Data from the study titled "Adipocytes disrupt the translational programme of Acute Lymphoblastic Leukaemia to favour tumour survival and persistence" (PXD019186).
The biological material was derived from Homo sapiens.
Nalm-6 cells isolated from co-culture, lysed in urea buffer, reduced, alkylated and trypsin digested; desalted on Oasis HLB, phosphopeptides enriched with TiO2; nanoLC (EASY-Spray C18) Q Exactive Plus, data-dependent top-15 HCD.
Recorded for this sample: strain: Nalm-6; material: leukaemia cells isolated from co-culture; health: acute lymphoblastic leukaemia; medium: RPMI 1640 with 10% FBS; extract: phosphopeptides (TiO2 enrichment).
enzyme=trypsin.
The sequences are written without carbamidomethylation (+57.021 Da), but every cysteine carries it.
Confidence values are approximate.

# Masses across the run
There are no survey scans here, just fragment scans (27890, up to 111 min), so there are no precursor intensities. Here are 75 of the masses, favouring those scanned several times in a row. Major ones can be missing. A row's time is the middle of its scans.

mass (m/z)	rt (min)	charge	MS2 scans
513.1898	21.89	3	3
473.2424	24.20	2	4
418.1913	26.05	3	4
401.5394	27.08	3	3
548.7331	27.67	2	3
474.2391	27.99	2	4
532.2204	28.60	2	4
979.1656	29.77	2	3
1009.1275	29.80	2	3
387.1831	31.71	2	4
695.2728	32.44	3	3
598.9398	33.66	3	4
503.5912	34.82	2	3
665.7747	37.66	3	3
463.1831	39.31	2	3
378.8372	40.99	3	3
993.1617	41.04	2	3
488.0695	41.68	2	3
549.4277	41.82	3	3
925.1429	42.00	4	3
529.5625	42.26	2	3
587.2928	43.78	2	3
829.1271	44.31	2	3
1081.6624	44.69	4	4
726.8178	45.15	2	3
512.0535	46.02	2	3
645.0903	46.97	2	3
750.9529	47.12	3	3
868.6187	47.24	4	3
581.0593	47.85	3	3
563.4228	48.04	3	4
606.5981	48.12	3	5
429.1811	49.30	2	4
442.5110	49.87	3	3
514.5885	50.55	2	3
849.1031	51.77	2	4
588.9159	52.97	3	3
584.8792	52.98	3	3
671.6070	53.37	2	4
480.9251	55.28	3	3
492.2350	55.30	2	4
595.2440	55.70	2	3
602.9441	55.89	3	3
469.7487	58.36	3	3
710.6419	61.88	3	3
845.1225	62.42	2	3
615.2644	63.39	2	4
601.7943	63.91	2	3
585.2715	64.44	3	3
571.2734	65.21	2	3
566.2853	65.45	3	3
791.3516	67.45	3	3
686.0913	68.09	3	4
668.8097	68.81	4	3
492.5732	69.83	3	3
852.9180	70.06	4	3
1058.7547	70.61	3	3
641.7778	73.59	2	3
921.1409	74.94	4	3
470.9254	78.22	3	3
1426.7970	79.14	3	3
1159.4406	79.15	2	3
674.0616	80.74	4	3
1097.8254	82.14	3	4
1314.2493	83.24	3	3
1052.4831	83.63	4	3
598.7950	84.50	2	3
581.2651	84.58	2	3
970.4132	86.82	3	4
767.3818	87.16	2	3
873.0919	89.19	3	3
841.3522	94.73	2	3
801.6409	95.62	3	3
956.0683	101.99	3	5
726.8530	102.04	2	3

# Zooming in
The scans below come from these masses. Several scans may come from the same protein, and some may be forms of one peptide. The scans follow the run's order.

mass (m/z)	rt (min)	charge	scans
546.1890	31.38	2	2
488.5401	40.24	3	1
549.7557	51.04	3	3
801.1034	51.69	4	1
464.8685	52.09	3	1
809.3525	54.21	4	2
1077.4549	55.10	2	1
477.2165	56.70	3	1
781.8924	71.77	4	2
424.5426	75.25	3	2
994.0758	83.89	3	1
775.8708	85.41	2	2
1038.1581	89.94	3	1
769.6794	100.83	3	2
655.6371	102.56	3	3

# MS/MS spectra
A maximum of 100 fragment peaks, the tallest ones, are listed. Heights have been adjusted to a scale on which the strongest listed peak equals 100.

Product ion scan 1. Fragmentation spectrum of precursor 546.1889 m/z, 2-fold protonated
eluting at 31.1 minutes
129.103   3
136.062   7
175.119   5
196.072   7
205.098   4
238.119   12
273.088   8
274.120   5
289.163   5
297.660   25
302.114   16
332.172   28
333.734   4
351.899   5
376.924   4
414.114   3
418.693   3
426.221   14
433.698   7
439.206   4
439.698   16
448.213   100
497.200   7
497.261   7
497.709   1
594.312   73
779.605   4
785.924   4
Assignment: S(+79.97)YS(+79.97)PAHNR
Estimated confidence: 0.80
Alternative assignments: SY(+79.97)S(+79.97)PAHNR 0.15
The fragments leave the site open.
Protein: Thyroid hormone receptor-associated protein 3 (THRAP3, Q9Y2W1)
Ions assigned, taking the likeliest candidate: 175.12 y1 | 289.16 y2 | 426.22 y3 | 497.26 y4 | 594.31 y5 | 297.66 y5 2+ | 332.17 y6-H3PO4 2+ | 497.20 prec-H3PO4 2+

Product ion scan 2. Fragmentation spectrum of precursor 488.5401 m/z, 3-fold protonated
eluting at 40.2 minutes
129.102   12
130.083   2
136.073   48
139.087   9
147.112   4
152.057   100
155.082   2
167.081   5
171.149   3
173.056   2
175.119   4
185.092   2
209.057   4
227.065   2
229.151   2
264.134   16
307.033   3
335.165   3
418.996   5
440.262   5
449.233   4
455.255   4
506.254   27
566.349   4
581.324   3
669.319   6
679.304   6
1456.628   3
Assignment: S(+79.97)PPSTGSTYGSSQK
Estimated confidence: 0.75
Alternative assignments: SPPS(+79.97)TGSTYGSSQK 0.05; SPPSTGS(+79.97)TYGSSQK 0.05; anything else 0.15
The fragments leave the site open.
Protein: Thyroid hormone receptor-associated protein 3 (THRAP3, Q9Y2W1)
Ions assigned, taking the likeliest candidate: 147.11 y1 | 449.23 y4 | 506.25 y5 | 669.32 y6 | 335.17 y6 2+ | 129.10 y1-H2O | 167.08 b2-H3PO4 | 264.13 b3-H3PO4 | 136.07 immonium Y

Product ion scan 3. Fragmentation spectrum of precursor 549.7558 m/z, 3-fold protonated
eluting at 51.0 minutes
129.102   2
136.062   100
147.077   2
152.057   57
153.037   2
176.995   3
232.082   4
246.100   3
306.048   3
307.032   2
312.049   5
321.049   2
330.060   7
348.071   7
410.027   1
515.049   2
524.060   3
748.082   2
Assignment: not identified

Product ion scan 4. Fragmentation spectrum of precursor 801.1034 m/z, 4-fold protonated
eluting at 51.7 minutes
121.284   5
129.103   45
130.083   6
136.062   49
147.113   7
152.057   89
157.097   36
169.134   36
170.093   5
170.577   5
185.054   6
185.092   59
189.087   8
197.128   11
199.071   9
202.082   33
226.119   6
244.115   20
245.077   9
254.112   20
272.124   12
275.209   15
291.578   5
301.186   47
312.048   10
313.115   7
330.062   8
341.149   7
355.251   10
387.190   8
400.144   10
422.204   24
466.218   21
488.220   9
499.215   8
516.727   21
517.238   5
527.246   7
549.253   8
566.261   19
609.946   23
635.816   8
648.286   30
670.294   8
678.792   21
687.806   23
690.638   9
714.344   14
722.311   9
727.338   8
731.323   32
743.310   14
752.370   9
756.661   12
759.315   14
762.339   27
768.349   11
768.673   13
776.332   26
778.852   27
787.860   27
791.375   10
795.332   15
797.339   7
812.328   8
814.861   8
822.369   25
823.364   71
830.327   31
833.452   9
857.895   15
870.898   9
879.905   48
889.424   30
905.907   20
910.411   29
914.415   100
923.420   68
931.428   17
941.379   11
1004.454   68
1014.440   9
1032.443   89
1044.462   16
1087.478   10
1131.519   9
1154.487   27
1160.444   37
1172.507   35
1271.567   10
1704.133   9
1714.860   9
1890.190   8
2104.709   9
Assignment: SPSPSSPAAVNHHSSSDISPVSNESTSSS(+79.97)PGK
Estimated confidence: 0.45
Alternative assignments: SPSPSSPAAVNHHSSSDISPVSNESTSS(+79.97)SPGK 0.15; SPSPSSPAAVNHHSSSDISPVSNESTS(+79.97)SSPGK 0.15; SPSPSSPAAVNHHSSSDISPVSNES(+79.97)TSSSPGK 0.10; anything else 0.15
The fragments leave the site open.
Protein: Peroxisomal membrane protein PEX14 (PEX14, O75381), if the peptide is right
Ions assigned, taking the likeliest candidate: 147.11 y1 | 301.19 y3 | 743.31 y7 | 830.33 y8 | 1160.44 y11 | 678.79 y13 2+ | 722.31 y14 2+ | 778.85 y15 2+ | 690.64 y20 3+ | 185.09 b2 | 272.12 b3 | 823.36 b17 2+ | 549.25 b17 3+ | 879.91 b18 2+ | 923.42 b19 2+ | 791.38 b24 3+ | 129.10 y1-H2O | 313.12 y6-NH3 2+ | 812.33 y8-H2O | 488.22 y10-H3PO4 2+ | 254.11 b3-H2O | 670.29 b14-NH3 2+ | 814.86 b17-NH3 2+ | 870.90 b18-H2O 2+ | 914.42 b19-H2O 2+ | 1271.57 b26-H2O 2+ | 157.10 a2 | 527.25 internal-PVSNE

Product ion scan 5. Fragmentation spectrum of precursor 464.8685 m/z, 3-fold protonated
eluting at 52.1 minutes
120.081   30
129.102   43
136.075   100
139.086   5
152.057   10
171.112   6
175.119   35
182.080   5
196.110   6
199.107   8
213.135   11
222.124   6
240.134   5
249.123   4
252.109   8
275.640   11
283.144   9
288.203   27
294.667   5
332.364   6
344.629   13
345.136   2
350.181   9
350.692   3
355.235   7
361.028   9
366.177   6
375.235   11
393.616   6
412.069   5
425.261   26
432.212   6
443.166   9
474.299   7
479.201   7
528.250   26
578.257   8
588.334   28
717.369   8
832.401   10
Assignment: (-17.03)-QKGS(+79.97)PDEYHLR
Estimated confidence: 0.99
Protein: E3 ubiquitin-protein ligase RNF168 (RNF168, Q8IYW5)
Ions assigned: 175.12 y1 | 288.20 y2 | 425.26 y3 | 213.14 y3 2+ | 588.33 y4 | 294.67 y4 2+ | 717.37 y5 | 832.40 y6 | 240.13 b2 | 350.18 y5-H2O 2+ | 528.25 y9-H3PO4 2+ | 222.12 b2-H2O | 366.18 b4-H3PO4 | 578.26 b6-H3PO4 | 432.21 prec-H3PO4 3+ | 136.08 immonium Y

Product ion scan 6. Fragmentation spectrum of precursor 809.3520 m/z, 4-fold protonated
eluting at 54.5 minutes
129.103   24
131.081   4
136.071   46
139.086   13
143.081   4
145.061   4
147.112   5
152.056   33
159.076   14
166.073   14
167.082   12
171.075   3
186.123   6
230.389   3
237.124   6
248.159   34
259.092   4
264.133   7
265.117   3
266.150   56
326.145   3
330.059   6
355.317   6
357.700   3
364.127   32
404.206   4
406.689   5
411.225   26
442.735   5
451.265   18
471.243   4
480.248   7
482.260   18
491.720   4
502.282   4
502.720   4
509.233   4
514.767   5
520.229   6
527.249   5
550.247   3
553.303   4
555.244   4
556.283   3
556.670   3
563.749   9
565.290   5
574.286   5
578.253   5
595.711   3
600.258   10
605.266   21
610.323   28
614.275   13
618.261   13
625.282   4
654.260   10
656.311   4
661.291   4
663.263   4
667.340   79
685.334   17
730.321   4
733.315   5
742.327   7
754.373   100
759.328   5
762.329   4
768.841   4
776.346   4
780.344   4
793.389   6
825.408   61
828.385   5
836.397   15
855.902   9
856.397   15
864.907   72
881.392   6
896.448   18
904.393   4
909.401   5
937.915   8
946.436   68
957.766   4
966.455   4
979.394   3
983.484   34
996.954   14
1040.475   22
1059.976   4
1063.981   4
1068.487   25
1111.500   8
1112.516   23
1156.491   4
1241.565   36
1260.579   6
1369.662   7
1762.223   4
Assignment: S(+79.97)PVGKS(+79.97)PPSTGSTYGSSQKEESAASGGAAYTK
Estimated confidence: 0.95
Protein: Thyroid hormone receptor-associated protein 3 (THRAP3, Q9Y2W1)
Ions assigned: 147.11 y1 | 248.16 y2 | 411.23 y3 | 482.26 y4 | 553.30 y5 | 610.32 y6 | 667.34 y7 | 754.37 y8 | 825.41 y9 | 896.45 y10 | 983.48 y11 | 1112.52 y12 | 1241.57 y13 | 1369.66 y14 | 685.33 y14 2+ | 836.40 y17 2+ | 864.91 y18 2+ | 946.44 y19 2+ | 996.95 y20 2+ | 1040.48 y21 2+ | 957.77 y29 3+ | 364.13 b3 | 129.10 y1-H2O | 404.21 y9-H2O 2+ | 966.46 y11-NH3 | 855.90 y18-H2O 2+ | 856.40 y18-NH3 2+ | 937.92 y19-NH3 2+ | 1059.98 y22-H2O 2+ | 167.08 b2-H3PO4 | 266.15 b3-H3PO4 | 451.27 b5-H3PO4 | 618.26 b6-H3PO4 | 406.69 b8-H3PO4 2+ | 663.26 b13-H2O 2+ | 733.32 b15-H3PO4 2+ | 1156.49 b23-H3PO4 2+ | 131.08 internal-TG-CO | 143.08 internal-AA | 145.06 internal-GS | 159.08 internal-TG | 186.12 internal-GK | 237.12 internal-TY-CO | 259.09 internal-EE | 265.12 internal-TY | 527.25 internal-PPSTGS

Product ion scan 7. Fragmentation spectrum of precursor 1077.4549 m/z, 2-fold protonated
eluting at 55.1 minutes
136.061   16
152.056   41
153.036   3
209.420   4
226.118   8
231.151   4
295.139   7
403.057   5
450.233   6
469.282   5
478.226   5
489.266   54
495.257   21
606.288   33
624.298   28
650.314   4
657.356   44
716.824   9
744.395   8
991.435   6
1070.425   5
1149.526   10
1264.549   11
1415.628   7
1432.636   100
Assignment: ESIS(+79.97)PQPADSACSSPAPSTGK
Estimated confidence: 0.80
Alternative assignments: ES(+79.97)ISPQPADSACSSPAPSTGK 0.10
The fragments leave the site open.
Protein: Sentrin-specific protease 6 (SENP6, Q9GZR1)
Ions assigned, taking the likeliest candidate: 489.27 y5 | 657.36 y7 | 744.40 y8 | 1149.53 y12 | 1264.55 y13 | 1432.64 y15 | 716.82 y15 2+ | 1415.63 y15-NH3 | 624.30 b6-H3PO4 | 226.12 internal-PQ

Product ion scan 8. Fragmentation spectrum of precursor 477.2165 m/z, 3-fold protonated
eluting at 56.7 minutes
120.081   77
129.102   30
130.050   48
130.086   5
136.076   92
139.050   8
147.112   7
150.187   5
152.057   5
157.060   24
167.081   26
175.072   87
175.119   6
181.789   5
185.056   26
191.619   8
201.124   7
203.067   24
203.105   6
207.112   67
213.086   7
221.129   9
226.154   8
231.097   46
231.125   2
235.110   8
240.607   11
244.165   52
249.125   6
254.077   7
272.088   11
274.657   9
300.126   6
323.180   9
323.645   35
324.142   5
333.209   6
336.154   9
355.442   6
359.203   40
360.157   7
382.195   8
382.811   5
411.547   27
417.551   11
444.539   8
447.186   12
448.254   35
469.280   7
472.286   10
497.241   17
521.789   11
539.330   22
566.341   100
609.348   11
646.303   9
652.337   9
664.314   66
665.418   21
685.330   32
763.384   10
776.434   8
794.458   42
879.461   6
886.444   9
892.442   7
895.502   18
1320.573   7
Assignment: DSSFTEVPRS(+79.97)PK
Estimated confidence: 0.99
Protein: Isoform 2 of Supervillin (SVIL, O95425-2) (or a close relative)
Ions assigned: 147.11 y1 | 244.17 y2 | 664.31 y5 | 763.38 y6 | 382.20 y6 2+ | 497.24 y8 2+ | 203.07 b2 | 129.10 y1-H2O | 130.09 y1-NH3 | 226.15 y2-H2O | 566.34 y5-H3PO4 | 646.30 y5-H2O | 333.21 y6-H3PO4 2+ | 794.46 y7-H3PO4 | 895.50 y8-H3PO4 | 448.25 y8-H3PO4 2+ | 521.79 y9-H3PO4 2+ | 185.06 b2-H2O | 272.09 b3-H2O | 175.07 a2 | 213.09 internal-TE-H2O | 221.13 internal-FT-CO | 231.10 internal-TE | 249.13 internal-FT | 336.15 internal-SFT | 120.08 immonium F

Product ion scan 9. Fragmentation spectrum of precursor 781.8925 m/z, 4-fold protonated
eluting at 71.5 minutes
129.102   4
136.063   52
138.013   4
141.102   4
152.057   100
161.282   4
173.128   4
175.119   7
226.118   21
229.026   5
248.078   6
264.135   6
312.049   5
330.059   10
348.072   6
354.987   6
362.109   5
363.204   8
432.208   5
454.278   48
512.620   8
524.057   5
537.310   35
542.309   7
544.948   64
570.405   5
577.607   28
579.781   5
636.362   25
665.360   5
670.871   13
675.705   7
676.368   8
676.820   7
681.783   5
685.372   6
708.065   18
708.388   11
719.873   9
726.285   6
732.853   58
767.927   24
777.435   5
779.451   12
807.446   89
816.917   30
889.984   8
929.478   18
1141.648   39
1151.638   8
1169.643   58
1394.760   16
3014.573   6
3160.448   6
Assignment: AATAARPPAPPPAPQPPS(+79.97)PTPS(+79.97)PPRPTLAR
Estimated confidence: 0.80
Alternative assignments: anything else 0.20
Protein: Proline-rich AKT1 substrate 1 (AKT1S1, Q96B36), if the peptide is right
Ions assigned: 175.12 y1 | 454.28 y8 2+ | 577.61 y15 3+ | 542.31 b6 | 807.45 b9 | 1169.64 b13 | 1394.76 b15 | 537.31 y10-H3PO4 2+ | 636.36 y12-H3PO4 2+ | 816.92 y15-H3PO4 2+ | 929.48 y17-H3PO4 2+ | 226.12 b3-H2O | 1151.64 b13-H2O | 779.45 a9 | 1141.65 a13 | 362.11 internal-PPS(+79.97) | 363.20 internal-PPAP

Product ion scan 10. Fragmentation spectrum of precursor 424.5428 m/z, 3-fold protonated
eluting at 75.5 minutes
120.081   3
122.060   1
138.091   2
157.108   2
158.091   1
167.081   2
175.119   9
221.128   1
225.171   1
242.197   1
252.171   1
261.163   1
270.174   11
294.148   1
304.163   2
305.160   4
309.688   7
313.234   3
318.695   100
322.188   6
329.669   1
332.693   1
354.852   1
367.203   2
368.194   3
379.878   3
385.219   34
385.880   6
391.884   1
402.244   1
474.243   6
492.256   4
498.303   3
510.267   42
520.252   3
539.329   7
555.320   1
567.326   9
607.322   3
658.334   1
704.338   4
Assignment: RIDIS(+79.97)PSTFR
Estimated confidence: 0.99
Protein: Thyroid hormone receptor-associated protein 3 (THRAP3, Q9Y2W1)
Ions assigned: 175.12 y1 | 322.19 y2 | 510.27 y4 | 607.32 y5 | 304.16 y5 2+ | 385.22 b3 | 498.30 b4 | 157.11 y1-H2O | 158.09 y1-NH3 | 305.16 y2-NH3 | 492.26 y4-H2O | 368.19 b3-NH3 | 567.33 b5-H3PO4 | 332.69 b6-H3PO4 2+ | 242.20 a2 | 391.88 prec-H3PO4 3+ | 120.08 immonium F

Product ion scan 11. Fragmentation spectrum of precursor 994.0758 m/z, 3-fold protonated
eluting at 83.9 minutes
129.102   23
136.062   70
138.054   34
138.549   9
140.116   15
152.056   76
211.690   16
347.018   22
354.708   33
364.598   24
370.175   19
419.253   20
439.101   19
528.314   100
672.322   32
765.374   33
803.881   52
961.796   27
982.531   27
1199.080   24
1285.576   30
Assignment: M(+15.99)AESPCSPSGQQPPS(+79.97)PPS(+79.97)PDELPANVK
Estimated confidence: 0.50
Alternative assignments: anything else 0.50
Protein: Protein scribble homolog (SCRIB, Q14160), if the peptide is right
Ions assigned: 528.31 y5 | 982.53 y9 | 672.32 y12 2+ | 129.10 y1-H2O | 803.88 y15-H3PO4 2+ | 370.18 internal-PSGQ

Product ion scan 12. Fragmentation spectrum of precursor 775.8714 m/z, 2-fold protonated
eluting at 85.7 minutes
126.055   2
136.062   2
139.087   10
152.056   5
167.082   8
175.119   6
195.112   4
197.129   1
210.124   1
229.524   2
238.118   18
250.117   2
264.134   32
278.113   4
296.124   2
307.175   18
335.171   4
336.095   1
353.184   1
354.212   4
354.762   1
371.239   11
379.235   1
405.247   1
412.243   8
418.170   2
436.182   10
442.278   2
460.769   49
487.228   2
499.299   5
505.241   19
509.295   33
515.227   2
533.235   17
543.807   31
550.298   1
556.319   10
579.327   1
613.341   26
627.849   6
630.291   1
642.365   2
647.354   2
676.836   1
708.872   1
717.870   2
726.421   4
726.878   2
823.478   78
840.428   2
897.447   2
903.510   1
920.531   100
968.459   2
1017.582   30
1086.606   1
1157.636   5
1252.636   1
Assignment: (-17.03)-QSPAS(+79.97)PPPLGGGAPVR
Estimated confidence: 0.99
Protein: Protein scribble homolog (SCRIB, Q14160)
Ions assigned: 175.12 y1 | 371.24 y3 | 442.28 y4 | 499.30 y5 | 556.32 y6 | 613.34 y7 | 726.42 y8 | 823.48 y9 | 412.24 y9 2+ | 920.53 y10 | 460.77 y10 2+ | 1017.58 y11 | 509.30 y11 2+ | 676.84 y14 2+ | 296.12 b3 | 354.21 y3-NH3 | 903.51 y10-NH3 | 1086.61 y12-H3PO4 | 543.81 y12-H3PO4 2+ | 1157.64 y13-H3PO4 | 579.33 y13-H3PO4 2+ | 627.85 y14-H3PO4 2+ | 278.11 b3-H2O | 436.18 b5-H3PO4 | 533.24 b6-H3PO4 | 630.29 b7-H3PO4 | 840.43 b9-H3PO4 | 897.45 b10-H3PO4 | 726.88 prec-H3PO4 2+ | 195.11 internal-PP | 197.13 internal-PV | 336.10 internal-PAS(+79.97) | 405.25 internal-PPPL

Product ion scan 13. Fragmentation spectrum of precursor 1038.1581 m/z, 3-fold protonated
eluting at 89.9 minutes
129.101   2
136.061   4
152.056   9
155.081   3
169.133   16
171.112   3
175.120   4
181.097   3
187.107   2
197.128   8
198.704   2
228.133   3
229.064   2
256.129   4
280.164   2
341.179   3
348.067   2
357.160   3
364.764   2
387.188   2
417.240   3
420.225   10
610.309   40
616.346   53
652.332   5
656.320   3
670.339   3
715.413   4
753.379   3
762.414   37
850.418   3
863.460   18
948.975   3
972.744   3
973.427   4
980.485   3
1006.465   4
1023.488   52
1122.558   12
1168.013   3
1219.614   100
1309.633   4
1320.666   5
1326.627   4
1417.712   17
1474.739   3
Assignment: VSGTLDT(+79.97)PEKTVDSQGPTPVCTPTFLER
Estimated confidence: 0.45
Alternative assignments: VSGTLDTPEKTVDS(+79.97)QGPTPVCTPTFLER 0.20; VSGT(+79.97)LDTPEKTVDSQGPTPVCTPTFLER 0.15; VSGTLDTPEKT(+79.97)VDSQGPTPVCTPTFLER 0.10; anything else 0.10
The fragments leave the site open.
Protein: MKI67 FHA domain-interacting nucleolar phosphoprotein (NIFK, Q9BYG3)
Ions assigned, taking the likeliest candidate: 175.12 y1 | 417.24 y3 | 762.41 y6 | 863.46 y7 | 1023.49 y8 | 1122.56 y9 | 1219.61 y10 | 610.31 y10 2+ | 1320.67 y11 | 1417.71 y12 | 1474.74 y13 | 187.11 b2 | 1006.47 y8-NH3 | 656.32 b7-H3PO4 | 753.38 b8-H3PO4 | 155.08 internal-GP | 169.13 internal-PV-CO | 197.13 internal-PV | 256.13 internal-GPT | 357.16 internal-PVC | 387.19 internal-GTLD | 670.34 internal-PEKTVD

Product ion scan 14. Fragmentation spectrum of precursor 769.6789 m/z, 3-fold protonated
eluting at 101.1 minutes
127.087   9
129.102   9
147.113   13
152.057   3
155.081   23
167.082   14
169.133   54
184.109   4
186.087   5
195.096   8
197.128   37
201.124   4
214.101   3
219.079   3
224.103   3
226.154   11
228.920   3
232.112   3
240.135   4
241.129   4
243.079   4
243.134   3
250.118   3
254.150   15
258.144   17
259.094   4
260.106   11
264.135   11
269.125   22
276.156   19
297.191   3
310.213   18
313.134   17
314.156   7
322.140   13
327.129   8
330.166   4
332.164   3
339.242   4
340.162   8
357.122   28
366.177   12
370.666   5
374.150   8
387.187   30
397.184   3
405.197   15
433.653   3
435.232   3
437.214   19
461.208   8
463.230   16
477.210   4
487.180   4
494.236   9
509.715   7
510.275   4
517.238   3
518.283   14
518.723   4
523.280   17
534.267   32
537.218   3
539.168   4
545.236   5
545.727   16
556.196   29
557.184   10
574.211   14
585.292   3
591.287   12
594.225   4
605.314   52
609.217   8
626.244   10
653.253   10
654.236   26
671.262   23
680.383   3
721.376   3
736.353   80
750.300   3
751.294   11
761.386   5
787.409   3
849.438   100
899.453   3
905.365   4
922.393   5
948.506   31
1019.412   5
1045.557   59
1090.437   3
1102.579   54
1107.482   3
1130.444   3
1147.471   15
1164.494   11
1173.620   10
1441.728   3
Assignment: QMNMS(+79.97)PPPGNAGPVIMSIEEK
Estimated confidence: 0.99
Protein: Polyadenylate-binding protein 2 (PABPN1, Q86U42) (or a close relative)
Ions assigned: 147.11 y1 | 276.16 y2 | 405.20 y3 | 518.28 y4 | 605.31 y5 | 736.35 y6 | 849.44 y7 | 948.51 y8 | 1045.56 y9 | 523.28 y9 2+ | 1102.58 y10 | 1173.62 y11 | 1441.73 y14 | 721.38 y14 2+ | 260.11 b2 | 374.15 b3 | 129.10 y1-H2O | 258.14 y2-H2O | 387.19 y3-H2O | 761.39 y15-NH3 2+ | 243.08 b2-NH3 | 357.12 b3-NH3 | 487.18 b4-H2O | 574.21 b5-H3PO4 | 671.26 b6-H3PO4 | 922.39 b9-H3PO4 | 1107.48 b11-H3PO4 | 1164.49 b12-H3PO4 | 232.11 a2 | 127.09 internal-PG-CO | 155.08 internal-PG | 169.13 internal-PV-CO | 186.09 internal-NA | 197.13 internal-PV | 201.12 internal-SI | 219.08 internal-MS | 243.13 internal-IE | 254.15 internal-GPV | 259.09 internal-EE | 269.13 internal-PGN | 310.21 internal-PVI | 330.17 internal-SIE | 332.16 internal-IMS | 340.16 internal-PGNA | 366.18 internal-PPGN | 397.18 internal-PGNAG | 437.21 internal-PPGNA | 461.21 internal-MSIE | 463.23 internal-PPPGN | 494.24 internal-PPGNAG | 534.27 internal-PPPGNA

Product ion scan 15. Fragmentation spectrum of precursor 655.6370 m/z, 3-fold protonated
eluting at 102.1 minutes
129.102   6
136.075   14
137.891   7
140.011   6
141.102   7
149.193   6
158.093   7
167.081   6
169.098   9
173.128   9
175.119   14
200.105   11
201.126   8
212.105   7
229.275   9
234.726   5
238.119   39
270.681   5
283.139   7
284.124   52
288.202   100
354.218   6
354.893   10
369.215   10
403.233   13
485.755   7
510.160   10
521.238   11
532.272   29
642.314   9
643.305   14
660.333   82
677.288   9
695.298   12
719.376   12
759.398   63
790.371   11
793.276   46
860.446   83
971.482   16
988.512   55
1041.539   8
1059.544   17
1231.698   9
Assignment: SSS(+79.97)PAPADIAQTVQEDLR
Estimated confidence: 0.60
Alternative assignments: SS(+79.97)SPAPADIAQTVQEDLR 0.20; S(+79.97)SSPAPADIAQTVQEDLR 0.15
The fragments leave the site open.
Protein: Ras GTPase-activating protein-binding protein 1 (G3BP1, Q13283)
Ions assigned, taking the likeliest candidate: 175.12 y1 | 288.20 y2 | 403.23 y3 | 532.27 y4 | 660.33 y5 | 759.40 y6 | 860.45 y7 | 988.51 y8 | 1059.54 y9 | 510.16 b5 | 793.28 b8 | 158.09 y1-NH3 | 642.31 y5-H2O | 643.31 y5-NH3 | 971.48 y8-NH3 | 485.76 y8-H2O 2+ | 1041.54 y9-H2O | 719.38 y13-H2O 2+ | 695.30 b8-H3PO4 | 141.10 internal-PA-CO | 169.10 internal-PA | 200.11 internal-AQ | 284.12 internal-PAD

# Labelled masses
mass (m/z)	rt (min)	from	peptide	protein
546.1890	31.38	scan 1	S(+79.97)YS(+79.97)PAHNR (site uncertain)	THRAP3
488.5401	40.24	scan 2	S(+79.97)PPSTGSTYGSSQK (site uncertain)	THRAP3
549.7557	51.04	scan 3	no label	-
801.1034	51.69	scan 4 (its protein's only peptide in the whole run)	SPSPSSPAAVNHHSSSDISPVSNESTSSS(+79.97)PGK (only a guess)	PEX14, if the peptide is right (rests on one peptide)
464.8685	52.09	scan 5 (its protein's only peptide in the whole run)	(-17.03)-QKGS(+79.97)PDEYHLR	RNF168 (rests on one peptide)
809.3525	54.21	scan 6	S(+79.97)PVGKS(+79.97)PPSTGSTYGSSQKEESAASGGAAYTK	THRAP3
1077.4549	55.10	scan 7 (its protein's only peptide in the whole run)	ESIS(+79.97)PQPADSACSSPAPSTGK (site uncertain)	SENP6 (rests on one peptide)
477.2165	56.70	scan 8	DSSFTEVPRS(+79.97)PK	SVIL (or a close relative)
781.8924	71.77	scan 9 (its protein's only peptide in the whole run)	AATAARPPAPPPAPQPPS(+79.97)PTPS(+79.97)PPRPTLAR (uncertain)	AKT1S1, if the peptide is right (rests on one peptide)
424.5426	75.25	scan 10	RIDIS(+79.97)PSTFR	THRAP3
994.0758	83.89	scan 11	M(+15.99)AESPCSPSGQQPPS(+79.97)PPS(+79.97)PDELPANVK (only a guess)	SCRIB, if the peptide is right
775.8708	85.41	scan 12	(-17.03)-QSPAS(+79.97)PPPLGGGAPVR	SCRIB
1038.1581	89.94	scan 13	VSGTLDT(+79.97)PEKTVDSQGPTPVCTPTFLER (site uncertain)	NIFK
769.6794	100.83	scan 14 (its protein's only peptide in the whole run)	QMNMS(+79.97)PPPGNAGPVIMSIEEK	PABPN1 (or a close relative) (rests on one peptide)
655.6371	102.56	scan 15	SSS(+79.97)PAPADIAQTVQEDLR (site uncertain)	G3BP1

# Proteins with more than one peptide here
- Scans 1, 2, 6 and 10: 4 peptides of Thyroid hormone receptor-associated protein 3 (THRAP3, Q9Y2W1). These scans cover residues 53-60, 315-346 and 678-687 of its 955 residues.